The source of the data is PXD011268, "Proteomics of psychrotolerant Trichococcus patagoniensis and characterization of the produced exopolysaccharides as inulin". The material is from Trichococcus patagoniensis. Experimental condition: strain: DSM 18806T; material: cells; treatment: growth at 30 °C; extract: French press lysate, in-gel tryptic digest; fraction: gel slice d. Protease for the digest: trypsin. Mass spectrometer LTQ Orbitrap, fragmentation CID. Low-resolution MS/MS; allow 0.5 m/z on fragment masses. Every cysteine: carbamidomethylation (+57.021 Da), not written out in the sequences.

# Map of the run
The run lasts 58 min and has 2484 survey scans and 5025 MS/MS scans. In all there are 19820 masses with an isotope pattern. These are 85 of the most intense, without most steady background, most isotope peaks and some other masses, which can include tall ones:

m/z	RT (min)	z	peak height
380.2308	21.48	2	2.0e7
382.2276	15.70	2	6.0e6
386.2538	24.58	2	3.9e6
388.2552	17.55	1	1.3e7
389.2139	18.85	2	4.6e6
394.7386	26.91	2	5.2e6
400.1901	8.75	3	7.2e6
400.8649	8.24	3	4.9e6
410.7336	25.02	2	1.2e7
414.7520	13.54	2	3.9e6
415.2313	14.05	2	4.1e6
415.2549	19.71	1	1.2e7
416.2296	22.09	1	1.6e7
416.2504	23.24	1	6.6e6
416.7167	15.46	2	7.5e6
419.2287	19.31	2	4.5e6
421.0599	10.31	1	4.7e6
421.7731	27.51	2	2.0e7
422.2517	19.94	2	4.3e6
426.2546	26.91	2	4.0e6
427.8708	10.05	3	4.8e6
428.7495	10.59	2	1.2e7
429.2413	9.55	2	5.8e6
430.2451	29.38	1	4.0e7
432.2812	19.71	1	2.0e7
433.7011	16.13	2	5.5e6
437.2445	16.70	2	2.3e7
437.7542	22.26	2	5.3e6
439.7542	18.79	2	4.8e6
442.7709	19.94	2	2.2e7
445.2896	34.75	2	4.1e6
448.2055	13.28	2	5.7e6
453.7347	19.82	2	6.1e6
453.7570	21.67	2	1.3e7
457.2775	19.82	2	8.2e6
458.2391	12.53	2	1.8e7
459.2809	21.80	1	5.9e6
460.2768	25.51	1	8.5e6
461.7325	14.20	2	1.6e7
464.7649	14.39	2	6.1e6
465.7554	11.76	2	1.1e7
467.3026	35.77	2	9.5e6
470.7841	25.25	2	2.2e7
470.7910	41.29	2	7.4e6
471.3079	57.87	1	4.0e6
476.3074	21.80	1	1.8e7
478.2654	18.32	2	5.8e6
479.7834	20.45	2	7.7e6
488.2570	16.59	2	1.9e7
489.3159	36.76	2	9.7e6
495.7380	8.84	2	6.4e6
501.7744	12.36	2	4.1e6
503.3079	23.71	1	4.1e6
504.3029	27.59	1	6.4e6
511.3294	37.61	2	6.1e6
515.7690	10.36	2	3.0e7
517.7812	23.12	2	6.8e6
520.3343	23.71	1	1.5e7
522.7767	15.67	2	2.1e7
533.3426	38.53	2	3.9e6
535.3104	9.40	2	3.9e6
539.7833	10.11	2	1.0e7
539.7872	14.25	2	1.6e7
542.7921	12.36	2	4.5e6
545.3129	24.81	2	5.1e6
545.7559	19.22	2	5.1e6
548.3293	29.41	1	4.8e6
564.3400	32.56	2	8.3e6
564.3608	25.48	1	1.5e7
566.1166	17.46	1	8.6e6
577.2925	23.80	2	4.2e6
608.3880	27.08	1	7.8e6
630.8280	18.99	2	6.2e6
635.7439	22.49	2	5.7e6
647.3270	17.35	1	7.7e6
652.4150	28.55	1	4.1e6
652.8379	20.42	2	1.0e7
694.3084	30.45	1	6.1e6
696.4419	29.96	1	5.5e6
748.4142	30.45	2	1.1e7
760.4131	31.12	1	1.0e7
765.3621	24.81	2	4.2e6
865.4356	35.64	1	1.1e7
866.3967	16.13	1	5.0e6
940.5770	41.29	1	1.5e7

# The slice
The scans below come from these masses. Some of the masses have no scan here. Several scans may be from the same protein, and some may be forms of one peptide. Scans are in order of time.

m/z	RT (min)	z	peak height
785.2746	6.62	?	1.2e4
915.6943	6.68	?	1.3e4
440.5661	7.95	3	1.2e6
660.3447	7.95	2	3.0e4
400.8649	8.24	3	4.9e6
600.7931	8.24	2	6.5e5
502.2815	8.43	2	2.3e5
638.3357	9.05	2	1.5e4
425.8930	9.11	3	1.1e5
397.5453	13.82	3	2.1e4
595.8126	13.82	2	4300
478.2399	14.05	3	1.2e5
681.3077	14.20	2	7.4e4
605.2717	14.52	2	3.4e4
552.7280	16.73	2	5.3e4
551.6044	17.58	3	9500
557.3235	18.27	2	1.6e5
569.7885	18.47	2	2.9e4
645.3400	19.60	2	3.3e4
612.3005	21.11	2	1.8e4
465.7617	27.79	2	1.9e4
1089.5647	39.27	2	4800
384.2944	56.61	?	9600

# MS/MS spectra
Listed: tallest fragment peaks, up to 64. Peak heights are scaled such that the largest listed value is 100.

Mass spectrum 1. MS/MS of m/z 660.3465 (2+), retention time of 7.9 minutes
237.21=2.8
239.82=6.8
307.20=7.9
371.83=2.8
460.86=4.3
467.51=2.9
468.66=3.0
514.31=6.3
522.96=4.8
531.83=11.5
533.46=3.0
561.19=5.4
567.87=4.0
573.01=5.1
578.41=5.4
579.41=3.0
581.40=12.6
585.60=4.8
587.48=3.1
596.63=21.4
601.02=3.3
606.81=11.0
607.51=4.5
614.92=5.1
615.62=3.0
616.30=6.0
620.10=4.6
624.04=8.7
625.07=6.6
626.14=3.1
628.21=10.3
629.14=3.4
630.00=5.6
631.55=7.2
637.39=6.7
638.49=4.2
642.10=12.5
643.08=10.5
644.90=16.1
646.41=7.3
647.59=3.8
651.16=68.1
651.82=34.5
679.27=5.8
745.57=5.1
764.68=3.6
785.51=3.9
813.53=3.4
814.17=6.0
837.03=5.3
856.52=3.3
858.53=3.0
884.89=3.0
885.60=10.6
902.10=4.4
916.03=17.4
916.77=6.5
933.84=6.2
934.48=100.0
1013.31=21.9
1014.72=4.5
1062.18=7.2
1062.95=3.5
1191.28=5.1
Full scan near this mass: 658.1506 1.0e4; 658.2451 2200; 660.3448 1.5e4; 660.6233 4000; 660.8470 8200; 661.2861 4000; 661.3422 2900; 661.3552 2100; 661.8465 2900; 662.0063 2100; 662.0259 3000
Assigned peaks: 934.48 -> y7, 651.16 -> parent-H2O++, 1013.31 -> b9, 596.63 -> b6, 581.40 -> y9++, 531.83 -> y8++, 885.60 -> b8, 307.20 -> y2, 578.41 -> b6-H2O
Possible peptides:
1. ASVKPICEKCK - very high, 99%
Source protein: Large ribosomal subunit protein bL36 (rpmJ, A0A2T5IP80)

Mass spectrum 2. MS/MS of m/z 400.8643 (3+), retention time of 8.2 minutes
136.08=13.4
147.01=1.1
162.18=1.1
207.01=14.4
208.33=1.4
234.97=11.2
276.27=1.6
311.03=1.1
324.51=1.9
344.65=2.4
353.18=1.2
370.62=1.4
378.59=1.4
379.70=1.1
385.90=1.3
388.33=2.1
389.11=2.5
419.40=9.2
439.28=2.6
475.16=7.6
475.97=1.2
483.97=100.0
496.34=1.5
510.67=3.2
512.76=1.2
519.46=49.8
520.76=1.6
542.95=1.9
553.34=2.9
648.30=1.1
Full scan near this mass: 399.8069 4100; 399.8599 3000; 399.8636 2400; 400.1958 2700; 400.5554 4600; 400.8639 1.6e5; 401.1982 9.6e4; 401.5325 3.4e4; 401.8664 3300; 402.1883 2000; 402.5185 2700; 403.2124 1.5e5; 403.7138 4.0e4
Assigned peaks: 483.97 -> y8++, 519.46 -> y9++, 136.08 -> Y immonium, 234.97 -> b2, 419.40 -> y7++, 553.34 -> y5, 439.28 -> y3
Possible peptides:
1. YAERQGGYTR - very high, 99%
Source protein: Large ribosomal subunit protein bL17 (rplQ, A0A2T5IP66)

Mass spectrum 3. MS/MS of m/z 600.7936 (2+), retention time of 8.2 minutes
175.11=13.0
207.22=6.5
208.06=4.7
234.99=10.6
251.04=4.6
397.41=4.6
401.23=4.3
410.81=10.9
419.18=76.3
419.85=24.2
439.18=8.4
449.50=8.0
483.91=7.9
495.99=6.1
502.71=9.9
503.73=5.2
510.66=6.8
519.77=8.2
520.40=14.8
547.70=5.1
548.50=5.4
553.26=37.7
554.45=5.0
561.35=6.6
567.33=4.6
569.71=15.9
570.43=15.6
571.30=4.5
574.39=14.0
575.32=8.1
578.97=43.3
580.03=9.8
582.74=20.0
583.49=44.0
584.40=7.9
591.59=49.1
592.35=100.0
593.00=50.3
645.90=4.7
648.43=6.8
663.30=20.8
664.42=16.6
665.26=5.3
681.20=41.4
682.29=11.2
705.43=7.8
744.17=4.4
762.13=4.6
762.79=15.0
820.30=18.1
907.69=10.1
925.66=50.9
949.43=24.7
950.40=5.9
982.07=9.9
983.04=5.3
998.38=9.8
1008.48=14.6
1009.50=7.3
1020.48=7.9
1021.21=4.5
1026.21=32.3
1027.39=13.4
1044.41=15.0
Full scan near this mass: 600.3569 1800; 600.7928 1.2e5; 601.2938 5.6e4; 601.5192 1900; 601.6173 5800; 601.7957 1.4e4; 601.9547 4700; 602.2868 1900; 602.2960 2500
Same neutral mass as scan 2, in a different charge state and at about the same time. The peaks in common include that scan's b2, y3, y5, y7++ and y8++.
Assigned peaks: 419.18 -> y7++, 925.66 -> b8, 591.59 -> parent-H2O++, 681.20 -> y6, 553.26 -> y5, 949.43 -> y8-NH3, 663.30 -> y6-H2O, 820.30 -> y7-NH3, 520.40 -> b4, 1008.48 -> b9-H2O, 175.11 -> y1, 682.29 -> y6 isotope, 234.99 -> b2, 439.18 -> y3, 483.91 -> y8++, 1020.48 -> y9-NH3, 705.43 -> b6, 648.43 -> b5, 207.22 -> a2, 950.40 -> y8-NH3 isotope, 554.45 -> y5 isotope
Possible peptides:
1. YAERQGGYTR - very high, 99%
Source protein: Large ribosomal subunit protein bL17 (rplQ, A0A2T5IP66)

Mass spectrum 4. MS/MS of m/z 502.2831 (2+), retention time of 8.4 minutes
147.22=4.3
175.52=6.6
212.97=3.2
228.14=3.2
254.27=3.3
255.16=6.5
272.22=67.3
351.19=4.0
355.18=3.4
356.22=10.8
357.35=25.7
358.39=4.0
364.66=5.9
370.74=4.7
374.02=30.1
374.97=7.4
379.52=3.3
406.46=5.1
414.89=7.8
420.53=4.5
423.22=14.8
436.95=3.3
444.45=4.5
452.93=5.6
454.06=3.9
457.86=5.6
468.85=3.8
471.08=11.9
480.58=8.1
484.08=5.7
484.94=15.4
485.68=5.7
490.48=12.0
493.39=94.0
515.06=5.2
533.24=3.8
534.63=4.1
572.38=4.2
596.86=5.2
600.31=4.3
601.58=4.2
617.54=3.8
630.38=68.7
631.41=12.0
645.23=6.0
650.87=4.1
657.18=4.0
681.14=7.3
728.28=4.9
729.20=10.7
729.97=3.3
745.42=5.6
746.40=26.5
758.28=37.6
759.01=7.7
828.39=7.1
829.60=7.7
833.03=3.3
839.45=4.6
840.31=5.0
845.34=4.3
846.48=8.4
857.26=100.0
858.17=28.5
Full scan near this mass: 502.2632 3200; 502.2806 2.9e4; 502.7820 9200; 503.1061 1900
Assigned peaks: 857.26 -> b8, 493.39 -> parent-H2O++, 630.38 -> b5, 758.28 -> b7, 374.02 -> y4, 858.17 -> b8 isotope, 746.40 -> y7, 631.41 -> b5 isotope, 356.22 -> y4-H2O, 729.20 -> y7-NH3, 374.97 -> y4 isotope, 484.08 -> b4-H2O, 840.31 -> b8-NH3, 728.28 -> y7-H2O, 839.45 -> b8-H2O, 600.31 -> y6-NH3, 147.22 -> y1, 228.14 -> y2-H2O
Possible peptides:
1. RTEDKGAVK - high, 95%
Source protein: UvrABC system protein A (uvrA, A0A2T5IMH8)

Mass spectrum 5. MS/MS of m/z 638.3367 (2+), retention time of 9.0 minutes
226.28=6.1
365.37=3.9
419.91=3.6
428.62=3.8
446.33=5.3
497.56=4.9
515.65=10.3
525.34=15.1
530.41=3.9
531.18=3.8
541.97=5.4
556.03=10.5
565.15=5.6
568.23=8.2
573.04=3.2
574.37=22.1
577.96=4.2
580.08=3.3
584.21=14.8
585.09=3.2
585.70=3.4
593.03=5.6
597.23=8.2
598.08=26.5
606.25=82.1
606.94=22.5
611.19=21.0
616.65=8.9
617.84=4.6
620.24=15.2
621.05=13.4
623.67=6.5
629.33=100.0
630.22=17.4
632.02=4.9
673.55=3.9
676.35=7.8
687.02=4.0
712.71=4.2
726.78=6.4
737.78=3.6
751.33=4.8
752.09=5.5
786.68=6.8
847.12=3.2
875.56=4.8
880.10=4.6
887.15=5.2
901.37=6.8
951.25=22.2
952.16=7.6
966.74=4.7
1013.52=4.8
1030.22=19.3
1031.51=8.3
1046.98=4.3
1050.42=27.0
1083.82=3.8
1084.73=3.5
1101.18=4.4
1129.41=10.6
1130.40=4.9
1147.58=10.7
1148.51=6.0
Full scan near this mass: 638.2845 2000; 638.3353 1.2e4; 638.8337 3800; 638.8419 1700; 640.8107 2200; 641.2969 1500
Assigned peaks: 629.33 -> parent-H2O++, 1050.42 -> y10, 951.25 -> y9, 574.37 -> y11++, 1030.22 -> b10, 525.34 -> b5, 1147.58 -> y11, 1129.41 -> b11, 515.65 -> b10++, 952.16 -> y9 isotope, 901.37 -> b9, 1148.51 -> y11 isotope, 446.33 -> y4, 1013.52 -> b10-NH3, 751.33 -> y7
Possible peptides:
1. KPVAEM[+15.9949]SAAEVK - very high, 99%
Source protein: Ribonuclease P protein component (rnpA, A0A2T5IIM3)

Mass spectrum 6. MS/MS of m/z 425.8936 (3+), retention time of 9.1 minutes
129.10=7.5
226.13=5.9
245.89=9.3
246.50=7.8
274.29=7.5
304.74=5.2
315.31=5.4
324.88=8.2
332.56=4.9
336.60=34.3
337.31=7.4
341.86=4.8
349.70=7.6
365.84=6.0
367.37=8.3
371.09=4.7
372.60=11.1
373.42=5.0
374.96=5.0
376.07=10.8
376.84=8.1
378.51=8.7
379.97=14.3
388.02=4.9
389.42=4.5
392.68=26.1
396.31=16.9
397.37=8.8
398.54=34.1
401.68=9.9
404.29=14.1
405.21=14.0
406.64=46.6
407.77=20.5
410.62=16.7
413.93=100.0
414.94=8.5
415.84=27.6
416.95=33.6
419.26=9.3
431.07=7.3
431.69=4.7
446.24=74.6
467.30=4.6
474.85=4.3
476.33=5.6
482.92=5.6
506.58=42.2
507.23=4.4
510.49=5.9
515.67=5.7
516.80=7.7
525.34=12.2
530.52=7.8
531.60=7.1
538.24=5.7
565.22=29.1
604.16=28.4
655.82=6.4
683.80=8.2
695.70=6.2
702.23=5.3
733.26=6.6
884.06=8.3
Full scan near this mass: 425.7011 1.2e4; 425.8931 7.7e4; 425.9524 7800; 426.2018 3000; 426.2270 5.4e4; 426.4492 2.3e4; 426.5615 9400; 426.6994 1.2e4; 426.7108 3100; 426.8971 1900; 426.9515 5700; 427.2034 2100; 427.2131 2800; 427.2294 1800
Same neutral mass as scan 5, in a different charge state and at about the same time. Shared peaks include that scan's b5, b10++ and y4.
Assigned peaks: 446.24 -> y4, 406.64 -> b8-H2O++, 336.60 -> b6++, 565.22 -> b11++ or y11-H2O++, 604.16 -> y6, 415.84 -> b8++, 396.31 -> b4, 379.97 -> b7++, 525.34 -> b5, 376.07 -> y7++, 367.37 -> y7-H2O++, 129.10 -> y1-H2O, 226.13 -> b2, 515.67 -> b10++, 476.33 -> y9++
Possible peptides:
1. KPVAEM[+15.9949]SAAEVK - very high, 99%
Source protein: Ribonuclease P protein component (rnpA, A0A2T5IIM3)

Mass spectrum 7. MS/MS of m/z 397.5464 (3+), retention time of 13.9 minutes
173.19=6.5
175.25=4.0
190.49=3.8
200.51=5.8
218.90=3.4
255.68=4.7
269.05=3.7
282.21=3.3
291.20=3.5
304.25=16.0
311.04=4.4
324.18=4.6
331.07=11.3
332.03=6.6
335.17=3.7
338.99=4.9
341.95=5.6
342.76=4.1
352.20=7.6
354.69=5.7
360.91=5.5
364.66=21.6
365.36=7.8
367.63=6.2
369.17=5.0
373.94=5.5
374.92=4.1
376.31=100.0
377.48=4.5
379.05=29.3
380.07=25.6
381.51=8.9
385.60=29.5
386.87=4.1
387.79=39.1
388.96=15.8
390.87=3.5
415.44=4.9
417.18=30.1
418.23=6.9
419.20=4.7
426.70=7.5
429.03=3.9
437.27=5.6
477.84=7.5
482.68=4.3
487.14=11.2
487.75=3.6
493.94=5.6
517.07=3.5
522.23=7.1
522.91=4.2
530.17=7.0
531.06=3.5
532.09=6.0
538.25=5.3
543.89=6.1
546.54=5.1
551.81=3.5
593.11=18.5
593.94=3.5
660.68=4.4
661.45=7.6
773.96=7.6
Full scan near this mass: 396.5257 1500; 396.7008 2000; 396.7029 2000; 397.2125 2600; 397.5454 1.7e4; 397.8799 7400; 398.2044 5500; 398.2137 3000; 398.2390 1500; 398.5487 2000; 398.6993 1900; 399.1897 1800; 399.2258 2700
Assigned peaks: 387.79 -> b7++, 417.18 -> y3, 379.05 -> b7-H2O++ or b7-NH3++, 304.25 -> y2, 331.07 -> b6++, 487.14 -> y8++, 418.23 -> y3 isotope
Possible peptides:
1. M[+15.9949]ANKAELIER - very high, 99%
Source protein: DNA-binding protein HU (C8U37_10774, A0A2T5ILK6)

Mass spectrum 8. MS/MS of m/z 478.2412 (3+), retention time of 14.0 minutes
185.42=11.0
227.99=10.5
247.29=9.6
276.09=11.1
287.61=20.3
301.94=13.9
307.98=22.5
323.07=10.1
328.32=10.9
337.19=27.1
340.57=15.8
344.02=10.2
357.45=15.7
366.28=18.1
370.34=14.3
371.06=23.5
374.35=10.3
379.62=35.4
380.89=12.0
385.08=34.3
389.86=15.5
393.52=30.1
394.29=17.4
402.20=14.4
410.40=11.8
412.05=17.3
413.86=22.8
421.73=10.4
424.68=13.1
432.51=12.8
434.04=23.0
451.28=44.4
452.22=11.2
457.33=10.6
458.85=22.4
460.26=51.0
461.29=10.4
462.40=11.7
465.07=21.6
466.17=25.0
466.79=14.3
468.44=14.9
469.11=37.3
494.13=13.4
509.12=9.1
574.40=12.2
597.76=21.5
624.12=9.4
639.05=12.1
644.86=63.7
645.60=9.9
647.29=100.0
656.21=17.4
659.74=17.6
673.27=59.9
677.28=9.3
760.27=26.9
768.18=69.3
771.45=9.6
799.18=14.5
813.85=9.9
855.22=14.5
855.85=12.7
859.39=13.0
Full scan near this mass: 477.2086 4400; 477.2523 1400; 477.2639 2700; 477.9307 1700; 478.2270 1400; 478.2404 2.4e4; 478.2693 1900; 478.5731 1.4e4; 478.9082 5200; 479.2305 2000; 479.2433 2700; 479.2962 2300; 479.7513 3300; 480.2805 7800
Assigned peaks: 647.29 -> y5, 673.27 -> b6, 393.52 -> b7++, 337.19 -> b6++, 760.27 -> y6, 287.61 -> b5++, 659.74 -> y11++, 859.39 -> y7, 380.89 -> y6++
Possible peptides:
1. NGRVM[+15.9949]VICENPK - high, 90%
Source protein: Large ribosomal subunit protein bL36 (rpmJ, A0A2T5IP80)

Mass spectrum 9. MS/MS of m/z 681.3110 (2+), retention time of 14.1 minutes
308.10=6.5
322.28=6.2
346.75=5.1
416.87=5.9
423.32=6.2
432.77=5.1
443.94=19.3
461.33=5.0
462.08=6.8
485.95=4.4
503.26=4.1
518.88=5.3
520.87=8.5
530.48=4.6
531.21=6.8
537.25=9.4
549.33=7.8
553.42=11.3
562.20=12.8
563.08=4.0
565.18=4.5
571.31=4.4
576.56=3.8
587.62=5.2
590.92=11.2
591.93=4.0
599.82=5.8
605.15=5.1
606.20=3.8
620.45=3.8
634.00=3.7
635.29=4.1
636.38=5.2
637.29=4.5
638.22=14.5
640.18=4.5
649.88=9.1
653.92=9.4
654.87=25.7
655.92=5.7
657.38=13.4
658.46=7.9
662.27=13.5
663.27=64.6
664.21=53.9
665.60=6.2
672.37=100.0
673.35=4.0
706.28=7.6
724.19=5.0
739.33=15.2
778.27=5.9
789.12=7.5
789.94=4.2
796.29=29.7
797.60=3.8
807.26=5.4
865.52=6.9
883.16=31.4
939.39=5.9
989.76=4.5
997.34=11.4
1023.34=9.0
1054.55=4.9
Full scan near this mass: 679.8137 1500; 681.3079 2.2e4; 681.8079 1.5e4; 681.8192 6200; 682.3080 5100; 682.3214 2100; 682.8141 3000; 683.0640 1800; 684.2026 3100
Assigned peaks: 672.37 -> parent-H2O++, 883.16 -> y8, 796.29 -> y7, 739.33 -> y6, 638.22 -> y5, 562.20 -> y11-H2O++, 997.34 -> y9, 590.92 -> y12-H2O++, 537.25 -> y4, 1023.34 -> b11-NH3, 706.28 -> b8-H2O, 462.08 -> b5-NH3, 308.10 -> b3, 778.27 -> y7-H2O, 939.39 -> b10, 807.26 -> b9-H2O, 605.15 -> b7-H2O, 724.19 -> b8
Possible peptides:
1. YGSGNSGTTNTFR - very high, 99%
Source protein: Glycerol-3-phosphate acyltransferase (plsY, A0A2T5IKV9)

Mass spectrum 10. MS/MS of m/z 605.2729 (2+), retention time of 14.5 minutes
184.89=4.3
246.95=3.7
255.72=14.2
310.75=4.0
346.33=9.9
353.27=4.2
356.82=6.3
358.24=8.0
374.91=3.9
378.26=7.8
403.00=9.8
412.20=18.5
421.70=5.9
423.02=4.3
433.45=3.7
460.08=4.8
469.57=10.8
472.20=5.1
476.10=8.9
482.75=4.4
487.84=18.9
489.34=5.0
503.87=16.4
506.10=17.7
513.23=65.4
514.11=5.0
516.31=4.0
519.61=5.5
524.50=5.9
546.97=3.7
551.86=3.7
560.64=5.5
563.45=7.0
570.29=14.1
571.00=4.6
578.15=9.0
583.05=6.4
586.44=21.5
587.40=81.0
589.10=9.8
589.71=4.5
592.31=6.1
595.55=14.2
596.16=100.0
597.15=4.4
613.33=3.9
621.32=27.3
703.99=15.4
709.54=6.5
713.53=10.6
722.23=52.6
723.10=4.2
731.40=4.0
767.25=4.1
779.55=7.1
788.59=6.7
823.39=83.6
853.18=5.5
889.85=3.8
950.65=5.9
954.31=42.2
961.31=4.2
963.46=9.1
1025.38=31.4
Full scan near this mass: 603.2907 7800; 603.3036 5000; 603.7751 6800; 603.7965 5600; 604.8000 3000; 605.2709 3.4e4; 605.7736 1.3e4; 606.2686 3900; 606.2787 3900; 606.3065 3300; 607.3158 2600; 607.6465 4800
Assigned peaks: 596.16 -> parent-H2O++, 823.39 -> y7, 513.23 -> y9++, 722.23 -> y6, 954.31 -> y8, 1025.38 -> y9, 621.32 -> y5, 412.20 -> y7++, 506.10 -> y4, 346.33 -> y3, 589.10 -> b6, 723.10 -> y6 isotope, 961.31 -> b9-NH3
Possible peptides:
1. AIAMTTDCNGR - very high, 99%
Source protein: Phosphoribosylformylglycinamidine synthase subunit PurL (purL, A0A2T5IIH5)

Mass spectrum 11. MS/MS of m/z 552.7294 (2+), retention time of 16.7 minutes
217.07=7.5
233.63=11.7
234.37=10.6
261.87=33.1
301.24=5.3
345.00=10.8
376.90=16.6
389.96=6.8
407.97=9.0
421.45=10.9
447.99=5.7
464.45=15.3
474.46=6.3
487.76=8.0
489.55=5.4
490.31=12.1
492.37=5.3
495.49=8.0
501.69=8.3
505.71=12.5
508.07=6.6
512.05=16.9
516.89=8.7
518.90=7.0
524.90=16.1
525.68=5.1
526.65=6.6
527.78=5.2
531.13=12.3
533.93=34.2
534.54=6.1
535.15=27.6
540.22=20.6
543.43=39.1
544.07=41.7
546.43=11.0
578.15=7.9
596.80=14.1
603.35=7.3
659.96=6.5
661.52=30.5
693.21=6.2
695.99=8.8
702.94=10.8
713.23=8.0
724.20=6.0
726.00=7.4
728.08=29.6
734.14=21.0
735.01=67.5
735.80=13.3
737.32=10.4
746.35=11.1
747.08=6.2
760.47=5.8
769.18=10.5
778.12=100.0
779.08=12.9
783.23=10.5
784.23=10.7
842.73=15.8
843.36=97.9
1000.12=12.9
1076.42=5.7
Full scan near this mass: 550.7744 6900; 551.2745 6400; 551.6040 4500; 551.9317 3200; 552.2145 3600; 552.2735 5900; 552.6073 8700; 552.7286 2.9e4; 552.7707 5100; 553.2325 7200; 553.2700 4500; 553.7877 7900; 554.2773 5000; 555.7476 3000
Assigned peaks: 843.36 -> y7, 543.43 -> parent-H2O++, 261.87 -> y2 or b2, 728.08 -> y6 or b6, 512.05 -> a4, 376.90 -> b3 or y3, 495.49 -> y8++
Possible peptides:
1. NFDYTSDDK - very high, 99%
Source protein: Small ribosomal subunit protein uS8 (rpsH, A0A2T5IPA9)

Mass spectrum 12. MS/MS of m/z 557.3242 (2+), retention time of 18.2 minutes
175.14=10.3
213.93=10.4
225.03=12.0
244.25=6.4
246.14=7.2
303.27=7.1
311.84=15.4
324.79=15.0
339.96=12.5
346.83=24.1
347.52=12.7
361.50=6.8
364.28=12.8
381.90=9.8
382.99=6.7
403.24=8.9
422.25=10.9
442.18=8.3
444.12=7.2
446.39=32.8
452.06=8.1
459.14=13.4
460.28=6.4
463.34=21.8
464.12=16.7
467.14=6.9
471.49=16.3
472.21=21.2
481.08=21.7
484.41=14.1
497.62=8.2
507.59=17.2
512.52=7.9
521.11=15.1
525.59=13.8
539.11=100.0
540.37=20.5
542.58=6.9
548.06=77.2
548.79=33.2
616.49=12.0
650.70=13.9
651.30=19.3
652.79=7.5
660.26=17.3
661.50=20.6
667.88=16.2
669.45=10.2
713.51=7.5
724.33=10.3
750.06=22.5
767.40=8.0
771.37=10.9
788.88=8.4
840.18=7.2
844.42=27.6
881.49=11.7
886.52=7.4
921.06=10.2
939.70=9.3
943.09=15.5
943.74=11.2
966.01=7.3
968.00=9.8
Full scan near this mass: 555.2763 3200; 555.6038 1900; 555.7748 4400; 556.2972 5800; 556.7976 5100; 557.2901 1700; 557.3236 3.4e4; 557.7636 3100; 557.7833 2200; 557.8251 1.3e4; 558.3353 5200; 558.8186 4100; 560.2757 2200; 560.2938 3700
Assigned peaks: 548.06 -> parent-H2O++, 346.83 -> y3, 750.06 -> b8-NH3, 472.21 -> y9++, 507.59 -> y10++, 667.88 -> b7, 943.09 -> y9, 840.18 -> a9
Possible peptides:
1. VAVNNGIVTAR - very high, 99%
Source protein: CRISPR-associated endonuclease Cas9 (cas9, A0A2T5IHJ9)

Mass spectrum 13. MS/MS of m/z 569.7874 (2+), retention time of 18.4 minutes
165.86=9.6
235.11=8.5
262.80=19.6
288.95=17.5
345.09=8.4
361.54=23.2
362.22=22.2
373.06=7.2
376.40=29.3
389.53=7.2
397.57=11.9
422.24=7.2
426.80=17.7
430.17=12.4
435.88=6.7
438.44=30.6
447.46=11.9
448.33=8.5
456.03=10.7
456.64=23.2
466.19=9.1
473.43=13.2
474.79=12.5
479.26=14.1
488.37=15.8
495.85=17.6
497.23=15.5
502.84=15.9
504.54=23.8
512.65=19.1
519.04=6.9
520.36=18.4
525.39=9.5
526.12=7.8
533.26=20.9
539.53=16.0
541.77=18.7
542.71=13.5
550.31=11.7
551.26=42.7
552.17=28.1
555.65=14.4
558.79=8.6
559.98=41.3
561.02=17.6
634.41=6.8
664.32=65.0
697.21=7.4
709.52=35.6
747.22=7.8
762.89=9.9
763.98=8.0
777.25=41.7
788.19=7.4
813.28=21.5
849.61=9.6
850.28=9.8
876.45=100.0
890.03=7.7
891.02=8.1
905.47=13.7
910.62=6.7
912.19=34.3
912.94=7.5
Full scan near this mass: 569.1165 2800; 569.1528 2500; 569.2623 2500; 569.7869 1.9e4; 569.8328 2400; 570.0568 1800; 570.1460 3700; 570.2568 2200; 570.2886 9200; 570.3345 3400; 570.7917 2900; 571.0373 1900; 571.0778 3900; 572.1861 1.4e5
Assigned peaks: 876.45 -> y8, 664.32 -> y6, 777.25 -> y7, 376.40 -> y4, 362.22 -> b3, 520.36 -> y9++, 850.28 -> b7, 235.11 -> a2, 389.53 -> y7++
Possible peptides:
1. VYVICQSGGR - very high, 99%
Source protein: Rhodanese-related sulfurtransferase (C8U37_10399, A0A2T5IPG2)

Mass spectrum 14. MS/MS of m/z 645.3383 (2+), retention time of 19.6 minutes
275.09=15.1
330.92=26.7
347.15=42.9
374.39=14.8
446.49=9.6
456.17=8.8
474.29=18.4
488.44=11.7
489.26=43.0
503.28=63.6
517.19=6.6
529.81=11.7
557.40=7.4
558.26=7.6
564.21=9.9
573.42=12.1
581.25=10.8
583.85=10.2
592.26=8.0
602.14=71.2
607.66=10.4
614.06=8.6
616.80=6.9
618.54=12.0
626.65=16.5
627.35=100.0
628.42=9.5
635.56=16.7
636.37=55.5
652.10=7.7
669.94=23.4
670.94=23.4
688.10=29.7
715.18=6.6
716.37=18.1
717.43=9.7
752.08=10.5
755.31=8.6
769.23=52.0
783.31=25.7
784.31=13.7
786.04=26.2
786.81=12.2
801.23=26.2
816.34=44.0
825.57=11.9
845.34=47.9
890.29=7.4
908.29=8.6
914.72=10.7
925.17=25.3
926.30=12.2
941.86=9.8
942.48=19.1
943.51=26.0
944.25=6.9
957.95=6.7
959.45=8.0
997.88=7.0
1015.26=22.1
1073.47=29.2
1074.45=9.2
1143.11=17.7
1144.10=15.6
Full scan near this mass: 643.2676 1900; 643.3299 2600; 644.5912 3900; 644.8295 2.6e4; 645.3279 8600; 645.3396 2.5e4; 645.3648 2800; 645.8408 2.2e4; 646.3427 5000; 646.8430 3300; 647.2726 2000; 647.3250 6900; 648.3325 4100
Assigned peaks: 602.14 -> y5, 636.37 -> parent-H2O++, 816.34 -> y7, 489.26 -> y4, 688.10 -> b7, 801.23 -> b8, 783.31 -> b8-H2O, 1015.26 -> b10, 275.09 -> y2, 784.31 -> b8-H2O isotope, 573.42 -> y10++, 529.81 -> y9++, 558.26 -> b6-NH3, 616.80 -> y11++, 944.25 -> y8, 715.18 -> y6
Possible peptides:
1. GSSNQTIIDVQK - very high, 99%
Source protein: Anaerobic ribonucleoside-triphosphate reductase-activating protein (C8U37_11193, A0A2T5IJK4)

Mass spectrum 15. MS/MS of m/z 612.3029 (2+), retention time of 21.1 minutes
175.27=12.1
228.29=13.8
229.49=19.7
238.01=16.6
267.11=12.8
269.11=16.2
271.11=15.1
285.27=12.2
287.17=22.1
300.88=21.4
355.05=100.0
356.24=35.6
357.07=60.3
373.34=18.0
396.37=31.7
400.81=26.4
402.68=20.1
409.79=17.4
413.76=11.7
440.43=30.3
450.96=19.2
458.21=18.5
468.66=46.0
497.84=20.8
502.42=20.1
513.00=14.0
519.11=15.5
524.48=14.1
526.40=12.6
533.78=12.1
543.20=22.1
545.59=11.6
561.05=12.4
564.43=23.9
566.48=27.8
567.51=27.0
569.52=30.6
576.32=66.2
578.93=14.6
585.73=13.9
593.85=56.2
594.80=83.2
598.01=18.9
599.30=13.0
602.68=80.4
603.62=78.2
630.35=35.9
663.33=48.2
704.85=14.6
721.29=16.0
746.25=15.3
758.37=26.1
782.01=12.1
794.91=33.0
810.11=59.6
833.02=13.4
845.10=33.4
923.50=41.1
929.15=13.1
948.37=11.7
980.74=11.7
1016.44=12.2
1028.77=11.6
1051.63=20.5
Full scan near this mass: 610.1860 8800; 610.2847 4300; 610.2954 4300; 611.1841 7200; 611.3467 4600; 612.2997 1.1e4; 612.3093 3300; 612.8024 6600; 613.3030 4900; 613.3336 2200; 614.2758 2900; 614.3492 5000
Assigned peaks: 576.32 -> y5, 810.11 -> y7, 663.33 -> y6, 923.50 -> y8, 630.35 -> b7-H2O, 396.37 -> b5-H2O, 497.84 -> y9++, 1051.63 -> y10, 519.11 -> y4, 526.40 -> y10++, 948.37 -> b10
Possible peptides:
1. ATGALFSGQDEK - very high, 99%
Source protein: Formate acetyltransferase (C8U37_10680, A0A2T5IM95)

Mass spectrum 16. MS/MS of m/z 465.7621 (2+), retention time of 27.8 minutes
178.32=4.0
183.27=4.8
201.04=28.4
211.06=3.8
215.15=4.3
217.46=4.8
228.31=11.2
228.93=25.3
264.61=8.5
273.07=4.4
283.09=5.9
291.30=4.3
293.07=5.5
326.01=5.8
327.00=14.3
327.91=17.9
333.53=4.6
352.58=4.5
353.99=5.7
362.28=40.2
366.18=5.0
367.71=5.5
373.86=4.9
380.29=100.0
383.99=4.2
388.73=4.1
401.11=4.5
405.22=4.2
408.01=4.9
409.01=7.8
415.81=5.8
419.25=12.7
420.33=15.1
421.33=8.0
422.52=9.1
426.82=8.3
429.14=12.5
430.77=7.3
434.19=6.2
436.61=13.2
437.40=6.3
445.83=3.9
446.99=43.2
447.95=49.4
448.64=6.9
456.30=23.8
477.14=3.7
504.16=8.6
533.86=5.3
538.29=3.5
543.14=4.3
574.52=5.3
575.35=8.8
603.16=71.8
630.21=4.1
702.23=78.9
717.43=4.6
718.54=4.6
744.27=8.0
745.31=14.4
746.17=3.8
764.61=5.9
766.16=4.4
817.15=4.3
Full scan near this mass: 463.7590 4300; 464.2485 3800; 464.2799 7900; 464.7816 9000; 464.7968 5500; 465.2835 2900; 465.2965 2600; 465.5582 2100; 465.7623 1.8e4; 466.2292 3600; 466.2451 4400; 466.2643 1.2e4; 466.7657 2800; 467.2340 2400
Assigned peaks: 702.23 -> y6, 603.16 -> y5, 201.04 -> a2, 228.93 -> b2, 327.91 -> b3, 504.16 -> y4, 409.01 -> b4-H2O, 766.16 -> b7-H2O
Possible peptides:
1. DLVVDEIK - high, 90%
Source protein: CRISPR-associated endonuclease Cas9 (cas9, A0A2T5IHJ9)

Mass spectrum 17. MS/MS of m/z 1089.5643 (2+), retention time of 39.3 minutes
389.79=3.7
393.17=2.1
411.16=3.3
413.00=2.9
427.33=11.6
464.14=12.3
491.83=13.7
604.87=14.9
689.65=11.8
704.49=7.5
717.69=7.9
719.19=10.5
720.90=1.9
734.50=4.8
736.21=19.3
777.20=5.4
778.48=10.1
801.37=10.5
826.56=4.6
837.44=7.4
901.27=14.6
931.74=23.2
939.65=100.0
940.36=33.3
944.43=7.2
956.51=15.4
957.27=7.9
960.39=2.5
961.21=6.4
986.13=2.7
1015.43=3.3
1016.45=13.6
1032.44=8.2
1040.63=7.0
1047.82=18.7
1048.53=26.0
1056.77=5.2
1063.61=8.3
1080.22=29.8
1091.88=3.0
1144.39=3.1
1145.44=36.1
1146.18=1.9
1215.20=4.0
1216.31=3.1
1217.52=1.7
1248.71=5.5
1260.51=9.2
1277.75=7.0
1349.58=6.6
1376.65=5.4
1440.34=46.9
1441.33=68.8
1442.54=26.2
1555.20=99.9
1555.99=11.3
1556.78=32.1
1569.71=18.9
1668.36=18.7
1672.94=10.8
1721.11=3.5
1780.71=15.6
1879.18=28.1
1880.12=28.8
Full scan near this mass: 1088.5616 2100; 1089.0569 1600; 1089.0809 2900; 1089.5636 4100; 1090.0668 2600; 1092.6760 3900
Assigned peaks: no assignments
Possible peptides: no confident match

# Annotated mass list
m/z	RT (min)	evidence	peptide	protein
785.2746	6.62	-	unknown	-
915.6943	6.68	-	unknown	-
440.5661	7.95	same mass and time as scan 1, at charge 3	ASVKPICEKCK	rpmJ
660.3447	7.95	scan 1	ASVKPICEKCK	rpmJ
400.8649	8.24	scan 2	YAERQGGYTR	rplQ
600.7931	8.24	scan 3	YAERQGGYTR	rplQ
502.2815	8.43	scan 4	RTEDKGAVK	uvrA
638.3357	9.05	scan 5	KPVAEM[+15.9949]SAAEVK	rnpA
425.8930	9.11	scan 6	KPVAEM[+15.9949]SAAEVK	rnpA
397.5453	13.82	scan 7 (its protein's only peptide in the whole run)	M[+15.9949]ANKAELIER	DNA-binding protein HU (A0A2T5ILK6) (rests on one peptide)
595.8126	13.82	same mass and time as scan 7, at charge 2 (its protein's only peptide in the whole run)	M[+15.9949]ANKAELIER	DNA-binding protein HU (A0A2T5ILK6) (rests on one peptide)
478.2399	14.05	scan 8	NGRVM[+15.9949]VICENPK	rpmJ
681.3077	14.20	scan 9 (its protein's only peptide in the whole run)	YGSGNSGTTNTFR	plsY (rests on one peptide)
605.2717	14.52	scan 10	AIAMTTDCNGR	purL
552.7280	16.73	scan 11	NFDYTSDDK	rpsH
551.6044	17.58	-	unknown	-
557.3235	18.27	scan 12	VAVNNGIVTAR	cas9
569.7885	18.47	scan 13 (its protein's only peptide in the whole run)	VYVICQSGGR	Rhodanese-related sulfurtransferase (A0A2T5IPG2) (rests on one peptide)
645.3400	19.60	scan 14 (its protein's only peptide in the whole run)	GSSNQTIIDVQK	Anaerobic ribonucleoside-triphosphate reductase-activating protein (A0A2T5IJK4) (rests on one peptide)
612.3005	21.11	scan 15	ATGALFSGQDEK	Formate acetyltransferase (A0A2T5IM95)
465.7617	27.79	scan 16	DLVVDEIK	cas9
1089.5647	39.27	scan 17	unknown	-
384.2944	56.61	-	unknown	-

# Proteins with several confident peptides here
- Scans 1 and 8: 2 peptides of Large ribosomal subunit protein bL36 (rpmJ, A0A2T5IP80). These scans cover residues 5-15 and 20-31 of its 37 residues.
- Scans 12 and 16: 2 peptides of CRISPR-associated endonuclease Cas9 (cas9, A0A2T5IHJ9). These scans cover residues 197-204 and 696-706 of its 1107 residues.